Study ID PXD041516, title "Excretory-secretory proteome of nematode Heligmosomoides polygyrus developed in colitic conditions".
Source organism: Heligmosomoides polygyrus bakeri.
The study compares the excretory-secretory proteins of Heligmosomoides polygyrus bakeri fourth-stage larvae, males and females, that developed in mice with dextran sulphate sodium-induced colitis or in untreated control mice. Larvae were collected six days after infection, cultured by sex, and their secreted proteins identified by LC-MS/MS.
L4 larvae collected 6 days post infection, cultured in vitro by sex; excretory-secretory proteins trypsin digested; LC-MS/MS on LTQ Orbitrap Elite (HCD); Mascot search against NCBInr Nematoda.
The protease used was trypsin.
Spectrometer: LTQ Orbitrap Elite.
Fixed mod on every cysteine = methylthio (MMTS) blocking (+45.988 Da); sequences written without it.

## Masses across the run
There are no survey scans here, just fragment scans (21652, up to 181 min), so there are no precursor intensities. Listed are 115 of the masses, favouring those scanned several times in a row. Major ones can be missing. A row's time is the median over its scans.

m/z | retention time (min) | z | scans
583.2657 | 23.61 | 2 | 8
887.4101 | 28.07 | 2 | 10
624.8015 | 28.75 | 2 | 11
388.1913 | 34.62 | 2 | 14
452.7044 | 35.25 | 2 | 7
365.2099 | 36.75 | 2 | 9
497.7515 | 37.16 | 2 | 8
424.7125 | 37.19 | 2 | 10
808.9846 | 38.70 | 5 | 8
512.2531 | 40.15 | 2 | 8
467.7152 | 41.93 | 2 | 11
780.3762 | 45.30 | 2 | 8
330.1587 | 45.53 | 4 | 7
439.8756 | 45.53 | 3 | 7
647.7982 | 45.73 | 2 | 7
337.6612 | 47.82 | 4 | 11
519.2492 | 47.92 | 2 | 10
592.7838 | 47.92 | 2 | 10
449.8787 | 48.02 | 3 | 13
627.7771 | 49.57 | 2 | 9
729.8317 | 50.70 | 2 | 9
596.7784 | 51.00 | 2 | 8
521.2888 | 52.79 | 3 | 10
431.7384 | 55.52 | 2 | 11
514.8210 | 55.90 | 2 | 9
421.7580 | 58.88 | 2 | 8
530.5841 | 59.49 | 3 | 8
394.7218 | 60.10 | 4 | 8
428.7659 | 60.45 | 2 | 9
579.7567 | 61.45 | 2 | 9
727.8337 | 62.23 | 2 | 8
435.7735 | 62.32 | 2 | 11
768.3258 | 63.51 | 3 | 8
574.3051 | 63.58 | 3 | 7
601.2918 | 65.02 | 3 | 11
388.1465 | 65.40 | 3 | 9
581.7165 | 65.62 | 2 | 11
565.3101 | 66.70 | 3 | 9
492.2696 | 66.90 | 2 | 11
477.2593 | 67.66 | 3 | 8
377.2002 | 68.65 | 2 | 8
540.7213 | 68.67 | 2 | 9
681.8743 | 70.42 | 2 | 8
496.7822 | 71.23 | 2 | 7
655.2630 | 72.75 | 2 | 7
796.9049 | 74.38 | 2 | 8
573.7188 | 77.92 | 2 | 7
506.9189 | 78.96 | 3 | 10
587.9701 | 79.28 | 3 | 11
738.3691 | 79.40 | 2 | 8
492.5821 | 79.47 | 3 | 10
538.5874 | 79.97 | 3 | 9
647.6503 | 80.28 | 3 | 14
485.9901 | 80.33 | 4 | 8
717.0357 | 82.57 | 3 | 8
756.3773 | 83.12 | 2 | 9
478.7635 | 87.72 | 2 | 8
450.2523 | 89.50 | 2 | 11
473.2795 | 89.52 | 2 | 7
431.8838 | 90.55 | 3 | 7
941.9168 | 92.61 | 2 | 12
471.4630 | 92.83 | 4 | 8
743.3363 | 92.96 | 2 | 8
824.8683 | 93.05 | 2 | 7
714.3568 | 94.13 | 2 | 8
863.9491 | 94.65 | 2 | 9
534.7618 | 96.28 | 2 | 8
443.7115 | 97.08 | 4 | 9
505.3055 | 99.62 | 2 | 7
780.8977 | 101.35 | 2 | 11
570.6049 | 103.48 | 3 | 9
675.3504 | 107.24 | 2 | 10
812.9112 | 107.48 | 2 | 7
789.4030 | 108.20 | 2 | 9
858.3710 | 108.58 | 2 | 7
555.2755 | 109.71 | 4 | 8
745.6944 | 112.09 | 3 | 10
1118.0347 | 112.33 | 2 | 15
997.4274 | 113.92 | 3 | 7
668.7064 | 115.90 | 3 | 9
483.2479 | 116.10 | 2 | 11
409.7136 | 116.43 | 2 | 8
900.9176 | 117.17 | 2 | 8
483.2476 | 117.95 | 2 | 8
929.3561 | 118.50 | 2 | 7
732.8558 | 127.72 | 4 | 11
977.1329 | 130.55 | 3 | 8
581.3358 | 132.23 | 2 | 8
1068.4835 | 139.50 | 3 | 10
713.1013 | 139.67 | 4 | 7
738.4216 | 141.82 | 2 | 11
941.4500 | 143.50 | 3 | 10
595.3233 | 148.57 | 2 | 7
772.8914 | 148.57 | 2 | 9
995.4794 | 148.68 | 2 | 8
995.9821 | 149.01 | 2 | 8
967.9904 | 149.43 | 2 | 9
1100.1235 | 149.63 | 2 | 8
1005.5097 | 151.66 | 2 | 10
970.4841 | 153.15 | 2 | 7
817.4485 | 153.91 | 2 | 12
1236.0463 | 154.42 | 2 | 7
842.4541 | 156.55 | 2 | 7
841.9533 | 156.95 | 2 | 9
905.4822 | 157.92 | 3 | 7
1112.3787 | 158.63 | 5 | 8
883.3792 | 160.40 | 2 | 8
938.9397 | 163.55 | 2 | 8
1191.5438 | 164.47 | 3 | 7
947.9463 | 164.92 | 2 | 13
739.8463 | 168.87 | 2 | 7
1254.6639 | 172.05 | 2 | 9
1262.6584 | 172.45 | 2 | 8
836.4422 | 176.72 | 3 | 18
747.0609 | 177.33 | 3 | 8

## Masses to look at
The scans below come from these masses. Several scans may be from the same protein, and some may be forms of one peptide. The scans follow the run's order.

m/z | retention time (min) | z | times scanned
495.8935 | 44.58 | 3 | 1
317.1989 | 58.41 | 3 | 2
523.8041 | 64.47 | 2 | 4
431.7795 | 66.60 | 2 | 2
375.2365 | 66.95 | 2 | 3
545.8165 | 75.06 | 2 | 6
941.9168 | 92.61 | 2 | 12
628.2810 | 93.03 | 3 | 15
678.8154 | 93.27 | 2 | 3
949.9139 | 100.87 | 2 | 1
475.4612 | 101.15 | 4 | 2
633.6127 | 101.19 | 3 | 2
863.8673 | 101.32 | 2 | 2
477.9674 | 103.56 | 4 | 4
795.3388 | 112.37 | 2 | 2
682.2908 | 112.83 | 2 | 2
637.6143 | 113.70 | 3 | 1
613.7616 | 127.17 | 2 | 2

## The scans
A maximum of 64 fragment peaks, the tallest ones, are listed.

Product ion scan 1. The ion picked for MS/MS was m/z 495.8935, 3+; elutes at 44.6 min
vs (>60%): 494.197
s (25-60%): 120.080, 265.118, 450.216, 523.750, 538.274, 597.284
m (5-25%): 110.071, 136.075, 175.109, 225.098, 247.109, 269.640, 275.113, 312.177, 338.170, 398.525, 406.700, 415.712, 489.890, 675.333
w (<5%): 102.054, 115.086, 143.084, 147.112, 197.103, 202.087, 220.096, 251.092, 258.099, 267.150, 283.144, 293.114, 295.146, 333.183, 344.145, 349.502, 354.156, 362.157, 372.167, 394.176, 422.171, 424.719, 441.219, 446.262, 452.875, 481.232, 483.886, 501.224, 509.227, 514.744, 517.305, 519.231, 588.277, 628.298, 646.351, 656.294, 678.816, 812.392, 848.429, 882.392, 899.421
Interpreted peaks: 102.054 (a1) | 110.071 (imm H) | 120.080 (imm F) | 136.075 (imm Y) | 197.103 (internal SH-CO) | 225.098 (internal SH) | 265.118 (a2) | 267.150 (internal FF-CO) | 269.640 (y4 2+) | 293.114 (b2) | 295.146 (internal FF) | 312.177 (y2) | 338.170 (y5 2+) | 344.145 (internal SHH-H2O) | 349.502 (y8 3+) | 354.156 (internal FSH-H2O) | 362.157 (internal SHH) | 372.167 (internal FSH) | 398.525 (y9 3+) | 406.700 (y6 2+) | 422.171 (b3-H2O) | 441.219 (y3) | 450.216 (y7 2+) | 489.890 (precursor-H2O 3+) | 501.224 (internal HHPE) | 509.227 (internal FSHH) | 514.744 (y8-H2O 2+) | 523.750 (y8 2+) | 538.274 (y4) | 588.277 (y9-H2O 2+) | 597.284 (y9 2+) | 675.333 (y5) | 678.816 (y10 2+) | 812.392 (y6) | 882.392 (y7-NH3) | 899.421 (y7)
Hits: {"EYFFSHHPEHR": 0.99}
Protein: GLOBIN domain-containing protein (HPBE_LOCUS8958, A0A183FNA3)

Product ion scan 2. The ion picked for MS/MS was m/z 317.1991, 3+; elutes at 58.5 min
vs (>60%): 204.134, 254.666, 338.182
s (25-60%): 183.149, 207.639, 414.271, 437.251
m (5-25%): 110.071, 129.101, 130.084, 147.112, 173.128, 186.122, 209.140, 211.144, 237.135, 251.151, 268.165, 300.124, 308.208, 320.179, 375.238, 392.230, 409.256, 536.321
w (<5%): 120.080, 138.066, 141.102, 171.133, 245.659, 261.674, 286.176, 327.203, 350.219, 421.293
Interpreted peaks: 110.071 (imm H) | 129.101 (y1-H2O) | 130.084 (y1-NH3) | 147.112 (y1) | 173.128 (a2) | 183.149 (internal PL-CO) | 186.122 (y2-H2O) | 204.134 (y2) | 207.639 (y4 2+) | 209.140 (internal HV-CO) | 211.144 (internal PL) | 237.135 (internal HV) | 251.151 (internal LH) | 268.165 (internal PLG) | 338.182 (b3) | 350.219 (internal LHV) | 375.238 (y7 2+) | 409.256 (a4) | 414.271 (y4) | 437.251 (b4) | 536.321 (b5)
Hits: {"SLHVVPLGK": 0.50, "SLHVVPIGK": 0.50}
The sequence fits with Ile and with Leu.
Protein: GLOBIN domain-containing protein (HPBE_LOCUS8958, A0A183FNA3)

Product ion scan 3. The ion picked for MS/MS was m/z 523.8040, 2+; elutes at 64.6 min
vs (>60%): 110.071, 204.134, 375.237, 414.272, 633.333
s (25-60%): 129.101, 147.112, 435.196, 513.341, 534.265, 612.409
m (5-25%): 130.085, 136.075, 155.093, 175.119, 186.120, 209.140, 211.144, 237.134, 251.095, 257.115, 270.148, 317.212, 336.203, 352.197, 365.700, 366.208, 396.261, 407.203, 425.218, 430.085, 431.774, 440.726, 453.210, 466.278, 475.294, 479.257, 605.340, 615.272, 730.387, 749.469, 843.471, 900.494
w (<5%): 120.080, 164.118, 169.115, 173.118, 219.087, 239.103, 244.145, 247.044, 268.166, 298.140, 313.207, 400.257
Interpreted peaks: 110.071 (imm H) | 129.101 (y1-H2O) | 130.085 (y1-NH3) | 147.112 (y1) | 204.134 (y2) | 209.140 (internal HV-CO) | 211.144 (internal PL) | 237.134 (internal HV) | 268.166 (internal PLG) | 270.148 (a3) | 298.140 (b3) | 317.212 (y3) | 336.203 (internal HVV) | 365.700 (b7 2+) | 375.237 (y7 2+) | 396.261 (y4-H2O) | 407.203 (a4) | 414.272 (y4) | 431.774 (y8 2+) | 435.196 (b4) | 475.294 (y9 2+) | 513.341 (y5) | 534.265 (b5) | 605.340 (a6) | 612.409 (y6) | 633.333 (b6) | 730.387 (b7) | 749.469 (y7) | 843.471 (b8) | 900.494 (b9)
Hits: {"D[Dehydrated]SLHVVPLGK": 0.45, "D[Dehydrated]SLHVVPIGK": 0.45}
The sequence fits with Ile and with Leu.
Protein: GLOBIN domain-containing protein (HPBE_LOCUS8958, A0A183FNA3)

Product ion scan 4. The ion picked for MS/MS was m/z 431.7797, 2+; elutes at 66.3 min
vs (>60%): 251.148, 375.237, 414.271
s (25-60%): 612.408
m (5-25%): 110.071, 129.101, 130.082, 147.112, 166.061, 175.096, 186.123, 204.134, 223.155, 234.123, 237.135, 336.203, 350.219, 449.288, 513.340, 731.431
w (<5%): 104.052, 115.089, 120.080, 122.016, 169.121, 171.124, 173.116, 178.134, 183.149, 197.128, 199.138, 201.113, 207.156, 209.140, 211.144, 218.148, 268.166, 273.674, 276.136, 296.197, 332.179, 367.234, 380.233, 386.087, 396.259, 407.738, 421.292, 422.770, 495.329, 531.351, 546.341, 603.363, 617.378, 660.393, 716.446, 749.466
Interpreted peaks: 110.071 (imm H) | 129.101 (y1-H2O) | 147.112 (y1) | 183.149 (internal PL-CO) | 186.123 (y2-H2O) | 197.128 (internal VP) | 204.134 (y2) | 209.140 (internal HV-CO) | 211.144 (internal PL) | 223.155 (a2) | 237.135 (internal HV) | 251.148 (b2) | 268.166 (internal PLG) | 273.674 (b5 2+) | 296.197 (internal VVP) | 336.203 (internal HVV) | 350.219 (b3) | 367.234 (internal VPLG) | 375.237 (y7 2+) | 396.259 (y4-H2O) | 414.271 (y4) | 421.292 (a4) | 422.770 (precursor-H2O 2+) | 449.288 (b4) | 513.340 (y5) | 546.341 (b5) | 612.408 (y6) | 716.446 (b7) | 749.466 (y7)
Hits: {"LHVVPLGK": 0.50, "LHVVPIGK": 0.50}
The sequence fits with Ile and with Leu.
Protein: GLOBIN domain-containing protein (HPBE_LOCUS8958, A0A183FNA3)

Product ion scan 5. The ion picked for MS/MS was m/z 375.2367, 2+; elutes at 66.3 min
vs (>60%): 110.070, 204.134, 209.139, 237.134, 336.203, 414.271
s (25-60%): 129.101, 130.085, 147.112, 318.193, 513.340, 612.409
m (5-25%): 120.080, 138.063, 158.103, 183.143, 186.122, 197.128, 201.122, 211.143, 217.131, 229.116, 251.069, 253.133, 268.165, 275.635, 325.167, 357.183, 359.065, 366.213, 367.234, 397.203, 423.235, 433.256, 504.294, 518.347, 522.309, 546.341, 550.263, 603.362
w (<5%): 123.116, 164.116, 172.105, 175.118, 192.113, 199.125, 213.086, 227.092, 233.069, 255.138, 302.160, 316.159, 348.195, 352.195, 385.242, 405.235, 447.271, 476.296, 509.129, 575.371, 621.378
Interpreted peaks: 110.070 (imm H) | 129.101 (y1-H2O) | 130.085 (y1-NH3) | 147.112 (y1) | 186.122 (y2-H2O) | 197.128 (internal VP) | 199.125 (y4-NH3 2+) | 204.134 (y2) | 209.139 (a2) | 211.143 (internal PL) | 217.131 (b4 2+) | 237.134 (b2) | 268.165 (internal PLG) | 318.193 (b3-H2O) | 336.203 (b3) | 367.234 (internal VPLG) | 414.271 (y4) | 433.256 (b4) | 513.340 (y5) | 518.347 (a5) | 546.341 (b5) | 603.362 (b6) | 612.409 (y6)
Hits: {"HVVPLGK": 0.50, "HVVPIGK": 0.50}
The sequence fits with Ile and with Leu.
Protein: GLOBIN domain-containing protein (HPBE_LOCUS8958, A0A183FNA3)

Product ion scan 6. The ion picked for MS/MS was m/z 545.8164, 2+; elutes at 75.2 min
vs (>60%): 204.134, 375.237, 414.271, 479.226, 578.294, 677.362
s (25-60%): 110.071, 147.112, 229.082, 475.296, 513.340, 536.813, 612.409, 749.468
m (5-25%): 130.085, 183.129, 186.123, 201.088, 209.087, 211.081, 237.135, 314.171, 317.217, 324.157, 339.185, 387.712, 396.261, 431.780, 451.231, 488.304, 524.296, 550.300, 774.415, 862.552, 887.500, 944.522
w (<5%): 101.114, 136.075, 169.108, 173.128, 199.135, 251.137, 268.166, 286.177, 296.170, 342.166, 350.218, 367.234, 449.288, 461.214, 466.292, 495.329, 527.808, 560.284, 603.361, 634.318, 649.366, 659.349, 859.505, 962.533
Interpreted peaks: 110.071 (imm H) | 130.085 (y1-NH3) | 147.112 (y1) | 186.123 (y2-H2O) | 201.088 (a2) | 204.134 (y2) | 229.082 (b2) | 237.135 (internal HV) | 268.166 (internal PLG) | 314.171 (a3) | 317.217 (y3) | 324.157 (b3-H2O) | 339.185 (b6 2+) | 342.166 (b3) | 350.218 (internal LHV) | 367.234 (internal VPLG) | 375.237 (y7 2+) | 387.712 (b7 2+) | 396.261 (y4-H2O) | 414.271 (y4) | 431.780 (y8 2+) | 449.288 (internal LHVV) | 451.231 (a4) | 461.214 (b4-H2O) | 466.292 (y9-H2O 2+) | 475.296 (y9 2+) | 479.226 (b4) | 513.340 (y5) | 536.813 (precursor-H2O 2+) | 550.300 (a5) | 560.284 (b5-H2O) | 578.294 (b5) | 612.409 (y6) | 649.366 (a6) | 659.349 (b6-H2O) | 677.362 (b6) | 749.468 (y7) | 774.415 (b7) | 859.505 (a8) | 862.552 (y8) | 887.500 (b8) | 944.522 (b9)
Hits: {"[Delta:H(2)C(2)]-DSLHVVPLGK": 0.45, "[Delta:H(2)C(2)]-DSLHVVPIGK": 0.45}
The sequence fits with Ile and with Leu.
Protein: GLOBIN domain-containing protein (HPBE_LOCUS8958, A0A183FNA3)

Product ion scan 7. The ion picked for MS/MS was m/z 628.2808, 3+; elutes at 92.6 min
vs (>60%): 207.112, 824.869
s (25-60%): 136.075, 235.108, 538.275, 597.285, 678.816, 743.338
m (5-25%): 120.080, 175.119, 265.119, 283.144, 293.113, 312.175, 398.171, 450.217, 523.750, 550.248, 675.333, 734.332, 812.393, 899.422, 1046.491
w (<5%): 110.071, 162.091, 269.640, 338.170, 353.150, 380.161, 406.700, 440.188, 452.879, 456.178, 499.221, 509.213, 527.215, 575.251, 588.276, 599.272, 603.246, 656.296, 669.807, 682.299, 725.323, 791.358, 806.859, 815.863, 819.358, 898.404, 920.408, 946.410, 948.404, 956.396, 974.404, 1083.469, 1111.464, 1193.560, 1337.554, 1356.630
Compared with scan 1, this peptide measures about 397.16 Da heavier. Shared peaks include scan 1's y5 2+, y6, y6 2+, y7, y7 2+, y8 2+, y9 2+ and y10 2+.
Interpreted peaks: 110.071 (imm H) | 120.080 (imm F) | 136.075 (imm Y) | 175.119 (y1) | 207.112 (a2) | 235.108 (b2) | 265.119 (internal YE-CO) | 269.640 (y4 2+) | 293.113 (internal YE) | 312.175 (y2) | 338.170 (y5 2+) | 380.161 (b3-H2O) | 398.171 (b3) | 406.700 (y6 2+) | 450.217 (y7 2+) | 456.178 (internal YEY) | 499.221 (a4) | 523.750 (y8 2+) | 527.215 (b4) | 538.275 (y4) | 550.248 (y12 3+) | 588.276 (y9-H2O 2+) | 597.285 (y9 2+) | 599.272 (y13 3+) | 603.246 (internal FYEY) | 669.807 (y10-H2O 2+) | 675.333 (y5) | 678.816 (y10 2+) | 734.332 (y11-H2O 2+) | 743.338 (y11 2+) | 812.393 (y6) | 815.863 (y12-H2O 2+) | 824.869 (y12 2+) | 898.404 (y13 2+) | 899.422 (y7) | 1046.491 (y8) | 1193.560 (y9) | 1356.630 (y10)
Hits: {"SFYEYFFSHHPEHR": 0.99}
Protein: GLOBIN domain-containing protein (HPBE_LOCUS8958, A0A183FNA3)

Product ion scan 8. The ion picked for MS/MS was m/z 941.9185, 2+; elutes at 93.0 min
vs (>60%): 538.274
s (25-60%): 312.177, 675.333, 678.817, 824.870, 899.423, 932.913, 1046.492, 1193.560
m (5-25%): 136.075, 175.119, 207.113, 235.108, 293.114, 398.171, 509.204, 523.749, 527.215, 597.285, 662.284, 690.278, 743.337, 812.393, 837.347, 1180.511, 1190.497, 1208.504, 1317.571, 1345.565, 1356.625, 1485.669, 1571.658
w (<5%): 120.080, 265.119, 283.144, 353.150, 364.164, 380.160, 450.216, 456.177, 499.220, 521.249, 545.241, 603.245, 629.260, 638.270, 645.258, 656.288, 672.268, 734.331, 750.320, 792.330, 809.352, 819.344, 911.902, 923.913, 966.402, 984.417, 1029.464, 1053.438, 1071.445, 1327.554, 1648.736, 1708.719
The same neutral mass as scan 7, at another charge and at about the same time. Shared peaks include that scan's y8, y8 2+, y9, y9 2+, y10, y10 2+, y11 2+ and y12 2+.
Interpreted peaks: 120.080 (imm F) | 136.075 (imm Y) | 175.119 (y1) | 207.113 (a2) | 235.108 (b2) | 265.119 (internal YE-CO) | 293.114 (internal YE) | 312.177 (y2) | 364.164 (internal HPE) | 380.160 (b3-H2O) | 398.171 (b3) | 450.216 (y7 2+) | 456.177 (internal YEY) | 499.220 (a4) | 509.204 (b4-H2O) | 521.249 (y4-NH3) | 523.749 (y8 2+) | 527.215 (b4) | 538.274 (y4) | 545.241 (internal YFFS) | 597.285 (y9 2+) | 603.245 (internal FYEY) | 662.284 (a5) | 672.268 (b5-H2O) | 675.333 (y5) | 678.817 (y10 2+) | 690.278 (b5) | 734.331 (y11-H2O 2+) | 743.337 (y11 2+) | 809.352 (a6) | 812.393 (y6) | 819.344 (b6-H2O) | 824.870 (y12 2+) | 837.347 (b6) | 899.423 (y7) | 932.913 (precursor-H2O 2+) | 966.402 (b7-H2O) | 984.417 (b7) | 1029.464 (y8-NH3) | 1046.492 (y8) | 1053.438 (b8-H2O) | 1071.445 (b8) | 1180.511 (a9) | 1190.497 (b9-H2O) | 1193.560 (y9) | 1208.504 (b9) | 1317.571 (a10) | 1327.554 (b10-H2O) | 1345.565 (b10) | 1356.625 (y10) | 1485.669 (y11) | 1571.658 (b12) | 1648.736 (y12) | 1708.719 (b13)
Hits: {"SFYEYFFSHHPEHR": 0.99}
Protein: GLOBIN domain-containing protein (HPBE_LOCUS8958, A0A183FNA3)

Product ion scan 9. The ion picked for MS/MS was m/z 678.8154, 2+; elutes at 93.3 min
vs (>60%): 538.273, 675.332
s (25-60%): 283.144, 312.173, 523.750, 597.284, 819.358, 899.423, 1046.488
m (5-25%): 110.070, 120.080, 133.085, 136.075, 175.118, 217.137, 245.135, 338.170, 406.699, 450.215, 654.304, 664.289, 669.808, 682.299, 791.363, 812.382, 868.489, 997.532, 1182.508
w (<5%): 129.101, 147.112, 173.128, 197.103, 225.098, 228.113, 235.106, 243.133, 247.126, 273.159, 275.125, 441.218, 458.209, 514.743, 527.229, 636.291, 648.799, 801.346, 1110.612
Relative to scan 1, this peptide measures about 129.04 Da lighter. Shared peaks include scan 1's y4, y5, y5 2+, y6 2+, y7, y7 2+, y8 2+ and y9 2+.
Interpreted peaks: 110.070 (imm H) | 120.080 (imm F) | 136.075 (imm Y) | 175.118 (y1) | 197.103 (internal SH-CO) | 225.098 (internal SH) | 235.106 (internal FS) | 275.125 (internal HH) | 283.144 (a2) | 338.170 (y5 2+) | 406.699 (y6 2+) | 441.218 (y3) | 450.215 (y7 2+) | 458.209 (b3) | 514.743 (y8-H2O 2+) | 523.750 (y8 2+) | 527.229 (b4-H2O) | 538.273 (y4) | 597.284 (y9 2+) | 654.304 (a5) | 664.289 (b5-H2O) | 669.808 (precursor-H2O 2+) | 675.332 (y5) | 682.299 (b5) | 791.363 (a6) | 801.346 (b6-H2O) | 819.358 (b6) | 899.423 (y7) | 1046.488 (y8) | 1182.508 (b9)
Hits: {"YFFSHHPEHR": 0.99}
Protein: GLOBIN domain-containing protein (HPBE_LOCUS8958, A0A183FNA3)

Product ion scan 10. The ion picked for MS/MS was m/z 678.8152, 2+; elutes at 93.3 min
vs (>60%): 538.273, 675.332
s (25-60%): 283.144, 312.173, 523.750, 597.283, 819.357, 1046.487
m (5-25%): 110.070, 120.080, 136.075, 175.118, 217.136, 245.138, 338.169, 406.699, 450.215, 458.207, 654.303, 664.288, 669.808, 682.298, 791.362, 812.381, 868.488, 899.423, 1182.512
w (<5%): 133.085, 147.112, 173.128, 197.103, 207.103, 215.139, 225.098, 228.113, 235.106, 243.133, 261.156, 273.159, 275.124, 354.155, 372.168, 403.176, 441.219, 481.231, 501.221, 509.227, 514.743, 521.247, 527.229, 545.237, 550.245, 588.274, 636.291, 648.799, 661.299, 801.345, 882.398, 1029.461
The same precursor as scan 9 and at about the same time. Shared peaks include that scan's y5, y5 2+, y6 2+, y7, y7 2+, y8, y8 2+ and y9 2+.
Interpreted peaks: 110.070 (imm H) | 120.080 (imm F) | 136.075 (imm Y) | 175.118 (y1) | 197.103 (internal SH-CO) | 225.098 (internal SH) | 235.106 (internal FS) | 275.124 (internal HH) | 283.144 (a2) | 338.169 (y5 2+) | 354.155 (internal FSH-H2O) | 372.168 (internal FSH) | 406.699 (y6 2+) | 441.219 (y3) | 450.215 (y7 2+) | 458.207 (b3) | 501.221 (internal HHPE) | 509.227 (internal FSHH) | 514.743 (y8-H2O 2+) | 521.247 (y4-NH3) | 523.750 (y8 2+) | 527.229 (b4-H2O) | 538.273 (y4) | 545.237 (b4) | 588.274 (y9-H2O 2+) | 597.283 (y9 2+) | 654.303 (a5) | 664.288 (b5-H2O) | 669.808 (precursor-H2O 2+) | 675.332 (y5) | 682.298 (b5) | 791.362 (a6) | 801.345 (b6-H2O) | 819.357 (b6) | 882.398 (y7-NH3) | 899.423 (y7) | 1029.461 (y8-NH3) | 1046.487 (y8) | 1182.512 (b9)
Hits: {"YFFSHHPEHR": 0.99}
Protein: GLOBIN domain-containing protein (HPBE_LOCUS8958, A0A183FNA3)

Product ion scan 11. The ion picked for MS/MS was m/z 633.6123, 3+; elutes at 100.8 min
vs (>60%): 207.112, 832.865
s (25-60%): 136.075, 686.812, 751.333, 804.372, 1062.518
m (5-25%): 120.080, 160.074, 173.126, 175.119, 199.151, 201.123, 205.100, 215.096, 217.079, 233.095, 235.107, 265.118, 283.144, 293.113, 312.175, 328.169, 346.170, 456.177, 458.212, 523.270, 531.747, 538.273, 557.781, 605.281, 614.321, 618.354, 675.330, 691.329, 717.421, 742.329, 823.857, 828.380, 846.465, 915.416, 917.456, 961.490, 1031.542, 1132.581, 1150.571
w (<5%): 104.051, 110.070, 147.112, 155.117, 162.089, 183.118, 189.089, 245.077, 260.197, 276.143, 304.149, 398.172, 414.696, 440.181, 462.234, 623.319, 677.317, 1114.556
Compared with scan 8, the neutral mass is about 15.99 Da heavier. The peaks in common include that scan's b2, b3, y1, y2 and y4. Shifted by that mass, divided by the ion's charge: scan 8's y5 to 691.329, y6 to 828.380, y7 to 915.416, y7 2+ to 458.212, y8 2+ to 531.747.
Interpreted peaks: 110.070 (imm H) | 120.080 (imm F) | 136.075 (imm Y) | 175.119 (y1) | 207.112 (a2) | 235.107 (b2) | 265.118 (internal YE-CO) | 293.113 (internal YE) | 312.175 (y2) | 346.170 (y5 2+) | 398.172 (b3) | 414.696 (y6 2+) | 440.181 (internal FYE) | 456.177 (internal YEY) | 458.212 (y7 2+) | 531.747 (y8 2+) | 538.273 (y4) | 605.281 (y9 2+) | 686.812 (y10 2+) | 691.329 (y5) | 742.329 (y11-H2O 2+) | 751.333 (y11 2+) | 823.857 (y12-H2O 2+) | 828.380 (y6) | 832.865 (y12 2+) | 915.416 (y7)
Hits: {"SFYEYFFSHH[Oxidation]PEHR": 0.70, "SFYEYFFSH[Oxidation]HPEHR": 0.10, "SFYEYFFSHHP[Oxidation]EHR": 0.05}
The fragments leave the site open.
Protein: GLOBIN domain-containing protein (HPBE_LOCUS8958, A0A183FNA3)

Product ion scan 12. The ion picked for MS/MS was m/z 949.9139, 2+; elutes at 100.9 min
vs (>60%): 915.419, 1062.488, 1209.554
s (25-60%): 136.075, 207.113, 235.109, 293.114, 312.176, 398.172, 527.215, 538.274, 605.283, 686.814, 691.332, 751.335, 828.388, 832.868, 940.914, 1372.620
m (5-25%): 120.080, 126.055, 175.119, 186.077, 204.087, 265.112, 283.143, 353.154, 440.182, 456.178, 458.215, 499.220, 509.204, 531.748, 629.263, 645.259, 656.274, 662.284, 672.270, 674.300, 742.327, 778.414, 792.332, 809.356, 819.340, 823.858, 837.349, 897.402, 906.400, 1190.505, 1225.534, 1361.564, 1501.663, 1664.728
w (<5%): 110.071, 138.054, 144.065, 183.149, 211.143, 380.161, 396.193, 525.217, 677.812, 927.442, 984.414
Against scan 8, the neutral mass is about 15.99 Da heavier. Shared peaks include scan 8's b2, b3, b4, b6, b7, y1, y2 and y4. Moved by the same mass, divided by the ion's charge: that scan's b10 to 1361.564, y5 to 691.332, y6 to 828.388, y7 to 915.419, y7 2+ to 458.215.
Interpreted peaks: 110.071 (imm H) | 120.080 (imm F) | 136.075 (imm Y) | 175.119 (y1) | 207.113 (a2) | 235.109 (b2) | 293.114 (internal YE) | 312.176 (y2) | 380.161 (b3-H2O) | 398.172 (b3) | 440.182 (internal FYE) | 456.178 (internal YEY) | 458.215 (y7 2+) | 499.220 (a4) | 509.204 (b4-H2O) | 527.215 (b4) | 531.748 (y8 2+) | 538.274 (y4) | 605.283 (y9 2+) | 672.270 (b5-H2O) | 674.300 (y5-NH3) | 677.812 (y10-H2O 2+) | 686.814 (y10 2+) | 691.332 (y5) | 742.327 (y11-H2O 2+) | 751.335 (y11 2+) | 809.356 (a6) | 819.340 (b6-H2O) | 823.858 (y12-H2O 2+) | 828.388 (y6) | 832.868 (y12 2+) | 837.349 (b6) | 897.402 (y7-H2O) | 906.400 (y13 2+) | 915.419 (y7) | 940.914 (precursor-H2O 2+) | 984.414 (b7) | 1062.488 (y8) | 1190.505 (b9-H2O) | 1209.554 (y9) | 1361.564 (b10) | 1372.620 (y10) | 1501.663 (y11) | 1664.728 (y12)
Hits: {"SFYEYFFSHH[Oxidation]PEHR": 0.75}
Protein: GLOBIN domain-containing protein (HPBE_LOCUS8958, A0A183FNA3), if the peptide is right

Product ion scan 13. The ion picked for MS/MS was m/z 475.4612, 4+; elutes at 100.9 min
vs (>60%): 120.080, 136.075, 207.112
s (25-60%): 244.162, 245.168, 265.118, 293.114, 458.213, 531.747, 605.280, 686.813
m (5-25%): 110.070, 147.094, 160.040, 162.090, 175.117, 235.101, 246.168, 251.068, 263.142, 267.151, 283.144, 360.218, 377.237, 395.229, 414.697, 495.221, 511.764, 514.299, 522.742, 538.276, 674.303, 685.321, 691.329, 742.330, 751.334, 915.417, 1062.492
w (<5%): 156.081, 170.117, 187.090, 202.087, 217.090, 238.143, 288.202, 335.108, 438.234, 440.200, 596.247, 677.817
Compared with scan 8, the neutral mass is about 15.99 Da heavier. The peaks in common include that scan's y1 and y4. Moved by the same mass, divided by the ion's charge: scan 8's y5 to 691.329, y7 to 915.417, y7 2+ to 458.213, y8 to 1062.492, y8 2+ to 531.747.
Interpreted peaks: 110.070 (imm H) | 120.080 (imm F) | 136.075 (imm Y) | 175.117 (y1) | 207.112 (a2) | 265.118 (internal YE-CO) | 293.114 (internal YE) | 414.697 (y6 2+) | 458.213 (y7 2+) | 522.742 (y8-H2O 2+) | 531.747 (y8 2+) | 538.276 (y4) | 605.280 (y9 2+) | 674.303 (y5-NH3) | 686.813 (y10 2+) | 691.329 (y5) | 742.330 (y11-H2O 2+) | 751.334 (y11 2+) | 915.417 (y7) | 1062.492 (y8)
Hits: {"SFYEYFFSHH[Oxidation]PEHR": 0.65, "SFYEYFFSHHP[Oxidation]EHR": 0.10}
The fragments leave the site open.
Protein: GLOBIN domain-containing protein (HPBE_LOCUS8958, A0A183FNA3), if the peptide is right

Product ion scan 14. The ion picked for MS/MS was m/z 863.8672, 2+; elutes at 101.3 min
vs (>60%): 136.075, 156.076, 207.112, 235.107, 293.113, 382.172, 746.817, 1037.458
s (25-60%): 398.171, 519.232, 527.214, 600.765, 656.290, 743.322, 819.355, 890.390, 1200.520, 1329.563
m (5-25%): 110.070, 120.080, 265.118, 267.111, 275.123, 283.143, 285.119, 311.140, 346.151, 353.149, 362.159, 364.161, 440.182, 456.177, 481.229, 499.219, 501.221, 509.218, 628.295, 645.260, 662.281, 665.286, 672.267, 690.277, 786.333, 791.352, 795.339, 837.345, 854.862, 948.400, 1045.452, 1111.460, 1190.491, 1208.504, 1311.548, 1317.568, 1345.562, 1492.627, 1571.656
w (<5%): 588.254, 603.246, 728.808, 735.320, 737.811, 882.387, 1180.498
Against scan 7, the neutral mass is about 156.10 Da lighter. Shared peaks include scan 7's b2, b3 and b4. Shifted by that mass: scan 7's y2 to 156.076 (y1 here), y4 to 382.172 (y3 here), y5 to 519.232 (y4 here), y6 to 656.290 (y5 here), y7 to 743.322 (y6 here).
Interpreted peaks: 110.070 (imm H) | 120.080 (imm F) | 136.075 (imm Y) | 156.076 (y1) | 207.112 (a2) | 235.107 (b2) | 265.118 (internal YE-CO) | 267.111 (y2-H2O) | 275.123 (internal HH) | 283.143 (internal FY-CO) | 285.119 (y2) | 293.113 (internal YE) | 311.140 (internal FY) | 362.159 (internal SHH) | 364.161 (y3-H2O) | 382.172 (y3) | 398.171 (b3) | 440.182 (internal FYE) | 456.177 (internal YEY) | 499.219 (a4) | 501.221 (y4-H2O) | 519.232 (y4) | 527.214 (b4) | 600.765 (y9 2+) | 603.246 (internal FYEY) | 656.290 (y5) | 662.281 (a5) | 665.286 (y10 2+) | 672.267 (b5-H2O) | 690.277 (b5) | 737.811 (y11-H2O 2+) | 743.322 (y6) | 746.817 (y11 2+) | 786.333 (b12 2+) | 837.345 (b6) | 854.862 (precursor-H2O 2+) | 890.390 (y7) | 1037.458 (y8) | 1190.491 (b9-H2O) | 1200.520 (y9) | 1208.504 (b9) | 1311.548 (y10-H2O) | 1317.568 (a10) | 1329.563 (y10) | 1345.562 (b10) | 1492.627 (y11) | 1571.656 (b12)
Hits: {"SFYEYFFSHHPEH": 0.99}
Protein: GLOBIN domain-containing protein (HPBE_LOCUS8958, A0A183FNA3)

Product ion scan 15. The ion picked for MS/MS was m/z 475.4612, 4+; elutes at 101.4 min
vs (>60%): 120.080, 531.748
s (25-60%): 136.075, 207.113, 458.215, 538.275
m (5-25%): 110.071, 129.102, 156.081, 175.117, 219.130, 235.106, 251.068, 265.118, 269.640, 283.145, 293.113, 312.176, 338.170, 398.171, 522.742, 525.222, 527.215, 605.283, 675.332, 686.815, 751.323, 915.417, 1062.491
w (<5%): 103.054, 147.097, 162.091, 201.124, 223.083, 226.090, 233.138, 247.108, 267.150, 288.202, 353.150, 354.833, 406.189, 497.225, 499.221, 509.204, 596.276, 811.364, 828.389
Relative to scan 8, the neutral mass is about 15.99 Da heavier. Shared peaks include scan 8's b2, b3, b4, y1, y2, y4 and y5. Shifted by that mass, divided by the ion's charge: scan 8's y6 to 828.389, y7 to 915.417, y7 2+ to 458.215, y8 to 1062.491, y8 2+ to 531.748.
Interpreted peaks: 110.071 (imm H) | 120.080 (imm F) | 136.075 (imm Y) | 175.117 (y1) | 207.113 (a2) | 235.106 (b2) | 265.118 (internal YE-CO) | 269.640 (y4 2+) | 293.113 (internal YE) | 312.176 (y2) | 338.170 (y5 2+) | 354.833 (y8 3+) | 398.171 (b3) | 406.189 (y6-NH3 2+) | 458.215 (y7 2+) | 499.221 (a4) | 509.204 (b4-H2O) | 522.742 (y8-H2O 2+) | 525.222 (internal FSH[Oxidation]H) | 527.215 (b4) | 531.748 (y8 2+) | 538.275 (y4) | 596.276 (y9-H2O 2+) | 605.283 (y9 2+) | 675.332 (y5) | 686.815 (y10 2+) | 811.364 (y6-NH3) | 828.389 (y6) | 915.417 (y7) | 1062.491 (y8)
Hits: {"SFYEYFFSH[Oxidation]HPEHR": 0.90}
Protein: GLOBIN domain-containing protein (HPBE_LOCUS8958, A0A183FNA3)

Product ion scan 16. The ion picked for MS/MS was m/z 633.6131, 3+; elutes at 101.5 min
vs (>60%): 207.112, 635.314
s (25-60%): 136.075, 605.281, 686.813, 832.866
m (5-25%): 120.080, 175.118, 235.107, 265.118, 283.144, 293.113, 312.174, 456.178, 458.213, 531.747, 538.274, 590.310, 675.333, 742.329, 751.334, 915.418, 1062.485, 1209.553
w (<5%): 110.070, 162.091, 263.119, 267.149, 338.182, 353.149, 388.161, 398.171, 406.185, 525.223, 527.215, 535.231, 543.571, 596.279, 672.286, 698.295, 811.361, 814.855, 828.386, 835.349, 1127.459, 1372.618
Same neutral mass as scan 15, in a different charge state and at about the same time. The peaks in common include that scan's y5, y6, y7, y7 2+, y8, y8 2+, y9 2+ and y10 2+.
Interpreted peaks: 110.070 (imm H) | 120.080 (imm F) | 136.075 (imm Y) | 175.118 (y1) | 207.112 (a2) | 235.107 (b2) | 265.118 (internal YE-CO) | 293.113 (internal YE) | 312.174 (y2) | 388.161 (internal FSH[Oxidation]) | 398.171 (b3) | 406.185 (y6-NH3 2+) | 456.178 (internal YEY) | 458.213 (y7 2+) | 525.223 (internal FSH[Oxidation]H) | 527.215 (b4) | 531.747 (y8 2+) | 535.231 (internal FFSH[Oxidation]) | 538.274 (y4) | 596.279 (y9-H2O 2+) | 605.281 (y9 2+) | 675.333 (y5) | 686.813 (y10 2+) | 742.329 (y11-H2O 2+) | 751.334 (y11 2+) | 811.361 (y6-NH3) | 828.386 (y6) | 832.866 (y12 2+) | 915.418 (y7) | 1062.485 (y8) | 1209.553 (y9) | 1372.618 (y10)
Hits: {"SFYEYFFSH[Oxidation]HPEHR": 0.90}
Protein: GLOBIN domain-containing protein (HPBE_LOCUS8958, A0A183FNA3)

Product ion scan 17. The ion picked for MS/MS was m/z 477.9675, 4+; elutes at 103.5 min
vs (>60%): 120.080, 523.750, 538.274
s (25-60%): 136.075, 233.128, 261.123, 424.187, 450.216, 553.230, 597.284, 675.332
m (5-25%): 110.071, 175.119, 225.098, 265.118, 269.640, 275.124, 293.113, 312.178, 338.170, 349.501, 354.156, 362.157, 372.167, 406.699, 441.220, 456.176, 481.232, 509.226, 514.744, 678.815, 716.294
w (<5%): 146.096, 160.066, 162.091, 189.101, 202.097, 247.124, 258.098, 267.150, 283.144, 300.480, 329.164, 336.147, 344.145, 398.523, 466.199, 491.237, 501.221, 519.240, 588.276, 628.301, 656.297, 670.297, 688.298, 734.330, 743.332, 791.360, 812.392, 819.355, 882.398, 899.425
Against scan 8, the neutral mass is about 26.02 Da heavier. Recurring here: scan 8's y5, y6, y7, y7 2+, y8 2+, y9 2+, y10 2+ and y11 2+. Shifted by that mass: that scan's b2 to 261.123, b3 to 424.187, b4 to 553.230, b5 to 716.294.
Interpreted peaks: 110.071 (imm H) | 120.080 (imm F) | 136.075 (imm Y) | 175.119 (y1) | 225.098 (internal SH) | 233.128 (a2) | 261.123 (b2) | 265.118 (internal YE-CO) | 269.640 (y4 2+) | 275.124 (internal HH) | 293.113 (internal YE) | 300.480 (y7 3+) | 312.178 (y2) | 329.164 (y5-H2O 2+) | 338.170 (y5 2+) | 344.145 (internal SHH-H2O) | 349.501 (y8 3+) | 354.156 (internal FSH-H2O) | 362.157 (internal SHH) | 372.167 (internal FSH) | 398.523 (y9 3+) | 406.699 (y6 2+) | 424.187 (b3) | 441.220 (y3) | 450.216 (y7 2+) | 456.176 (internal YEY) | 501.221 (internal HHPE) | 509.226 (internal FSHH) | 514.744 (y8-H2O 2+) | 523.750 (y8 2+) | 538.274 (y4) | 553.230 (b4) | 588.276 (y9-H2O 2+) | 597.284 (y9 2+) | 670.297 (y10-NH3 2+) | 675.332 (y5) | 678.815 (y10 2+) | 688.298 (a5) | 716.294 (b5) | 734.330 (y11-H2O 2+) | 743.332 (y11 2+) | 812.392 (y6) | 882.398 (y7-NH3) | 899.425 (y7)
Hits: {"[Delta:H(2)C(2)]-SFYEYFFSHHPEHR": 0.90}
Protein: GLOBIN domain-containing protein (HPBE_LOCUS8958, A0A183FNA3)

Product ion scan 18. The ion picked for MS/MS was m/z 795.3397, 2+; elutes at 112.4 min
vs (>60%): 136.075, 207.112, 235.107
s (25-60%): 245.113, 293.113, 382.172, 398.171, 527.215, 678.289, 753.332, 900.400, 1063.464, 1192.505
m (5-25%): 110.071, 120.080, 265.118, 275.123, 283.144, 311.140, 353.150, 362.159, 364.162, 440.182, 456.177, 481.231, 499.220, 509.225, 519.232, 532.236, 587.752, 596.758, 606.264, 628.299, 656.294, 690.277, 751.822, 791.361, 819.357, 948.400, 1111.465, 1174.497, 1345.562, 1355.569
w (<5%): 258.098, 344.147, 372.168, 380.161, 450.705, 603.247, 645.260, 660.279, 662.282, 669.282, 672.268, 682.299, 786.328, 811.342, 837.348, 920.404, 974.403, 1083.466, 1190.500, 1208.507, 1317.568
Compared with scan 14, the neutral mass is about 137.06 Da lighter. Shared peaks include that scan's b2, b3, b4, b5, b6, b9 and b10. Shifted by that mass: scan 14's y3 to 245.113 (y2 here), y4 to 382.172 (y3 here), y5 to 519.232 (y4 here), y6 to 606.264 (y5 here), y7 to 753.332 (y6 here).
Interpreted peaks: 110.071 (imm H) | 120.080 (imm F) | 136.075 (imm Y) | 207.112 (a2) | 235.107 (b2) | 245.113 (y2) | 265.118 (internal YE-CO) | 275.123 (internal HH) | 283.144 (internal FY-CO) | 293.113 (internal YE) | 311.140 (internal FY) | 344.147 (internal SHH-H2O) | 362.159 (internal SHH) | 364.162 (y3-H2O) | 372.168 (internal FSH) | 380.161 (b3-H2O) | 382.172 (y3) | 398.171 (b3) | 440.182 (internal FYE) | 450.705 (y7 2+) | 456.177 (internal YEY) | 499.220 (a4) | 509.225 (internal FSHH) | 519.232 (y4) | 527.215 (b4) | 532.236 (y8 2+) | 587.752 (y9-H2O 2+) | 596.758 (y9 2+) | 603.247 (internal FYEY) | 606.264 (y5) | 662.282 (a5) | 669.282 (y10-H2O 2+) | 672.268 (b5-H2O) | 678.289 (y10 2+) | 690.277 (b5) | 751.822 (y11 2+) | 753.332 (y6) | 786.328 (precursor-H2O 2+) | 837.348 (b6) | 900.400 (y7) | 1063.464 (y8) | 1174.497 (y9-H2O) | 1190.500 (b9-H2O) | 1192.505 (y9) | 1208.507 (b9) | 1317.568 (a10) | 1345.562 (b10) | 1355.569 (y10)
Hits: {"SFYEYFFSHHPE": 0.99}
Protein: GLOBIN domain-containing protein (HPBE_LOCUS8958, A0A183FNA3)

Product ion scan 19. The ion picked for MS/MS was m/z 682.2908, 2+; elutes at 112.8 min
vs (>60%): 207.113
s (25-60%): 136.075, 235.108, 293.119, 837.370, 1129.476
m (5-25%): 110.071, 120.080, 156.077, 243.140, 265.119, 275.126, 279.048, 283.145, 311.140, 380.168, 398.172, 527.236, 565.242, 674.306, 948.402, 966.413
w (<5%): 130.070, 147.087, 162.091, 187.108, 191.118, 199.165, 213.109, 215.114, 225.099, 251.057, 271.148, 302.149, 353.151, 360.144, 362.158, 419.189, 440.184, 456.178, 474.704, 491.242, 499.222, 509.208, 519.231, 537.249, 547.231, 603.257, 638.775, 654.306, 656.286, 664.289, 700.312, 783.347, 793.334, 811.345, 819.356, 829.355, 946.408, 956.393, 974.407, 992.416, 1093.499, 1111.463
Compared with scan 18, the neutral mass is about 226.10 Da lighter. The peaks in common include scan 18's b2 and b3. Shifted by that mass: that scan's y3 to 156.077 (y1 here), y5 to 380.168 (y3 here), y6 to 527.236 (y4 here), y7 to 674.306 (y5 here), y8 to 837.370 (y6 here).
Interpreted peaks: 110.071 (imm H) | 120.080 (imm F) | 136.075 (imm Y) | 156.077 (y1) | 207.113 (a2) | 225.099 (internal SH) | 235.108 (b2) | 275.126 (y2-H2O) | 283.145 (internal FY-CO) | 311.140 (internal FY) | 362.158 (y3-H2O) | 380.168 (y3) | 398.172 (b3) | 419.189 (y6 2+) | 440.184 (internal FYE) | 456.178 (internal YEY) | 474.704 (y7-H2O 2+) | 509.208 (b4-H2O) | 527.236 (y4) | 565.242 (y8 2+) | 638.775 (y9 2+) | 674.306 (y5) | 819.356 (y6-H2O) | 837.370 (y6) | 948.402 (y7-H2O) | 966.413 (y7) | 1111.463 (y8-H2O) | 1129.476 (y8)
Hits: {"SFYEYFFSHH": 0.99}
Protein: GLOBIN domain-containing protein (HPBE_LOCUS8958, A0A183FNA3)

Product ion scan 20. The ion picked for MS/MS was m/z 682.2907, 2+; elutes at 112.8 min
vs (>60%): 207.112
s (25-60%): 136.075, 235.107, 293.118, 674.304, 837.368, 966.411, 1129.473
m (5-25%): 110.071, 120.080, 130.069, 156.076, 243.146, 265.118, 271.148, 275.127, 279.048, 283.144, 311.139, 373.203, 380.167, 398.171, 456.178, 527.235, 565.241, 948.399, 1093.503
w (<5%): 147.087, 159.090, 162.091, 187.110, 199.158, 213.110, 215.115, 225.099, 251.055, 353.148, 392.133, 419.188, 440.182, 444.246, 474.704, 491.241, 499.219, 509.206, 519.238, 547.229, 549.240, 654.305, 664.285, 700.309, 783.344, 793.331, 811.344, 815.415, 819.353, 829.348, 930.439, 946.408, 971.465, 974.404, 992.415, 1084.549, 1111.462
The same precursor as scan 19 and at about the same time. The peaks in common include that scan's y3, y4, y5, y6, y6 2+, y7, y8 and y8 2+.
Interpreted peaks: 110.071 (imm H) | 120.080 (imm F) | 136.075 (imm Y) | 156.076 (y1) | 207.112 (a2) | 225.099 (internal SH) | 235.107 (b2) | 275.127 (y2-H2O) | 283.144 (internal FY-CO) | 311.139 (internal FY) | 380.167 (y3) | 398.171 (b3) | 419.188 (y6 2+) | 440.182 (internal FYE) | 456.178 (internal YEY) | 474.704 (y7-H2O 2+) | 509.206 (b4-H2O) | 519.238 (internal FFSH) | 527.235 (y4) | 565.241 (y8 2+) | 674.304 (y5) | 819.353 (y6-H2O) | 837.368 (y6) | 948.399 (y7-H2O) | 966.411 (y7) | 1111.462 (y8-H2O) | 1129.473 (y8)
Hits: {"SFYEYFFSHH": 0.99}
Protein: GLOBIN domain-containing protein (HPBE_LOCUS8958, A0A183FNA3)

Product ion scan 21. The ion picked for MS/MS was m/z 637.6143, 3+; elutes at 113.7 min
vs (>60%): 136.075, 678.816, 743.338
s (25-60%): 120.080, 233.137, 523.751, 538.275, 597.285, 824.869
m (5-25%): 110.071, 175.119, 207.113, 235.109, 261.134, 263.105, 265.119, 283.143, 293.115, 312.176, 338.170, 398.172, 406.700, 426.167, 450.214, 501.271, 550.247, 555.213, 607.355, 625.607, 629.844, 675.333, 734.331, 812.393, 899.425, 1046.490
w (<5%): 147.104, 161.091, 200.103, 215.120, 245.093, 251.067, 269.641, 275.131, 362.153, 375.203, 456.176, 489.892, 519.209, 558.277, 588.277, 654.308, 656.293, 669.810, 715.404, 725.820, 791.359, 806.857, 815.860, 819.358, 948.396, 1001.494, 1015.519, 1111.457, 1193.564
Against scan 8, the neutral mass is about 28.00 Da heavier. Shared peaks include scan 8's y7 2+, y8, y8 2+, y9, y9 2+, y10 2+, y11 2+ and y12 2+. Moved by the same mass: scan 8's b2 to 263.105, b3 to 426.167, b4 to 555.213.
Interpreted peaks: 110.071 (imm H) | 120.080 (imm F) | 136.075 (imm Y) | 175.119 (y1) | 235.109 (a2) | 245.093 (b2-H2O) | 263.105 (b2) | 265.119 (internal YE-CO) | 269.641 (y4 2+) | 293.115 (internal YE) | 312.176 (y2) | 338.170 (y5 2+) | 398.172 (a3) | 406.700 (y6 2+) | 426.167 (b3) | 450.214 (y7 2+) | 456.176 (internal YEY) | 523.751 (y8 2+) | 538.275 (y4) | 550.247 (y12 3+) | 555.213 (b4) | 588.277 (y9-H2O 2+) | 597.285 (y9 2+) | 669.810 (y10-H2O 2+) | 675.333 (y5) | 678.816 (y10 2+) | 734.331 (y11-H2O 2+) | 743.338 (y11 2+) | 812.393 (y6) | 815.860 (y12-H2O 2+) | 824.869 (y12 2+) | 899.425 (y7) | 1046.490 (y8) | 1193.564 (y9)
Hits: {"[Formyl]-SFYEYFFSHHPEHR": 0.85}
Protein: GLOBIN domain-containing protein (HPBE_LOCUS8958, A0A183FNA3)

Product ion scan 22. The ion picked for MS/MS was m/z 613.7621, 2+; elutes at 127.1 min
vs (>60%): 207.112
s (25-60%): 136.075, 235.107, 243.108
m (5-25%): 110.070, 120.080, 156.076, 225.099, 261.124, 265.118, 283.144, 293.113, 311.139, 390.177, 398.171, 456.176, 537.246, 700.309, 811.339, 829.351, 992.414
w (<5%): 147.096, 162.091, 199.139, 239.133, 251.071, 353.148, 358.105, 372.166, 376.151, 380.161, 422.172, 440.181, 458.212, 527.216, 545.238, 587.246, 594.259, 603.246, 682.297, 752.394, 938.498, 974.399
Against scan 20, the neutral mass is about 137.06 Da lighter. The peaks in common include that scan's b2, b3 and y1. Shifted by that mass: scan 20's y3 to 243.108 (y2 here), y4 to 390.177 (y3 here), y5 to 537.246 (y4 here), y6 to 700.309 (y5 here), y7 to 829.351 (y6 here).
Interpreted peaks: 110.070 (imm H) | 120.080 (imm F) | 136.075 (imm Y) | 156.076 (y1) | 207.112 (a2) | 225.099 (y2-H2O) | 235.107 (b2) | 243.108 (y2) | 265.118 (internal YE-CO) | 283.144 (internal FY-CO) | 293.113 (internal YE) | 311.139 (internal FY) | 372.166 (y3-H2O) | 380.161 (b3-H2O) | 390.177 (y3) | 398.171 (b3) | 422.172 (internal FYE-H2O) | 440.181 (internal FYE) | 456.176 (internal YEY) | 527.216 (b4) | 537.246 (y4) | 545.238 (internal YFFS) | 587.246 (internal EYFF) | 603.246 (internal FYEY) | 682.297 (y5-H2O) | 700.309 (y5) | 811.339 (y6-H2O) | 829.351 (y6) | 974.399 (y7-H2O) | 992.414 (y7)
Hits: {"SFYEYFFSH": 0.99}
Protein: GLOBIN domain-containing protein (HPBE_LOCUS8958, A0A183FNA3)

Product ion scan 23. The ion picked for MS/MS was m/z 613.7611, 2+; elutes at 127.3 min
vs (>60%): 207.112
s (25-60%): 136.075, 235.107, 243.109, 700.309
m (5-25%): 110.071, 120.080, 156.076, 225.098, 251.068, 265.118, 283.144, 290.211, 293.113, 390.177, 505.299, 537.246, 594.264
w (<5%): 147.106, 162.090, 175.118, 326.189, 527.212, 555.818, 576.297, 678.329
Same precursor as scan 22 and at about the same time. The peaks in common include that scan's b2, b4, y1, y2, y3, y4 and y5.
Interpreted peaks: 110.071 (imm H) | 120.080 (imm F) | 136.075 (imm Y) | 156.076 (y1) | 207.112 (a2) | 225.098 (y2-H2O) | 235.107 (b2) | 243.109 (y2) | 265.118 (internal YE-CO) | 293.113 (internal YE) | 390.177 (y3) | 527.212 (b4) | 537.246 (y4) | 700.309 (y5)
Hits: {"SFYEYFFSH": 0.99}
Protein: GLOBIN domain-containing protein (HPBE_LOCUS8958, A0A183FNA3)

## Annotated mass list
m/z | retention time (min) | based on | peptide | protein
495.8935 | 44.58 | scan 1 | EYFFSHHPEHR | GLOBIN domain-containing protein (A0A183FNA3)
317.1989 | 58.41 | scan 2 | SLHVVPLGK (I or L uncertain) | GLOBIN domain-containing protein (A0A183FNA3)
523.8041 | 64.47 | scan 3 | D[Dehydrated]SLHVVPLGK (I or L uncertain) | GLOBIN domain-containing protein (A0A183FNA3)
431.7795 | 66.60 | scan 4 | LHVVPLGK (I or L uncertain) | GLOBIN domain-containing protein (A0A183FNA3)
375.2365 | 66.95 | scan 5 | HVVPLGK (I or L uncertain) | GLOBIN domain-containing protein (A0A183FNA3)
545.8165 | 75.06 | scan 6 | [Delta:H(2)C(2)]-DSLHVVPLGK (I or L uncertain) | GLOBIN domain-containing protein (A0A183FNA3)
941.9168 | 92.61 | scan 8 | SFYEYFFSHHPEHR | GLOBIN domain-containing protein (A0A183FNA3)
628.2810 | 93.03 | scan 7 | SFYEYFFSHHPEHR | GLOBIN domain-containing protein (A0A183FNA3)
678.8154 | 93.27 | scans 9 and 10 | YFFSHHPEHR | GLOBIN domain-containing protein (A0A183FNA3)
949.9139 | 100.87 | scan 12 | SFYEYFFSHH[Oxidation]PEHR (uncertain) | GLOBIN domain-containing protein (A0A183FNA3), if the peptide is right
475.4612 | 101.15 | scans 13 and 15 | SFYEYFFSH[Oxidation]HPEHR | GLOBIN domain-containing protein (A0A183FNA3)
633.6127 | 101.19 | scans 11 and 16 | SFYEYFFSH[Oxidation]HPEHR | GLOBIN domain-containing protein (A0A183FNA3)
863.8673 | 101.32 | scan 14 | SFYEYFFSHHPEH | GLOBIN domain-containing protein (A0A183FNA3)
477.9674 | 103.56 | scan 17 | [Delta:H(2)C(2)]-SFYEYFFSHHPEHR | GLOBIN domain-containing protein (A0A183FNA3)
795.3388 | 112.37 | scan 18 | SFYEYFFSHHPE | GLOBIN domain-containing protein (A0A183FNA3)
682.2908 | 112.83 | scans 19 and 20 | SFYEYFFSHH | GLOBIN domain-containing protein (A0A183FNA3)
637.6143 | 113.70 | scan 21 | [Formyl]-SFYEYFFSHHPEHR | GLOBIN domain-containing protein (A0A183FNA3)
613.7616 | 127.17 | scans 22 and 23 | SFYEYFFSH | GLOBIN domain-containing protein (A0A183FNA3)

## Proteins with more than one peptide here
- Scans 1, 2, 3, 4, 5, 6, 7, 8, 9, 10, 11, 14, 15, 16, 17, 18, 19, 20, 21, 22 and 23: 11 peptides of GLOBIN domain-containing protein (HPBE_LOCUS8958, A0A183FNA3). These scans cover residues 30-39 and 49-62 of its 176 residues. Scans 12 and 13 may belong here too.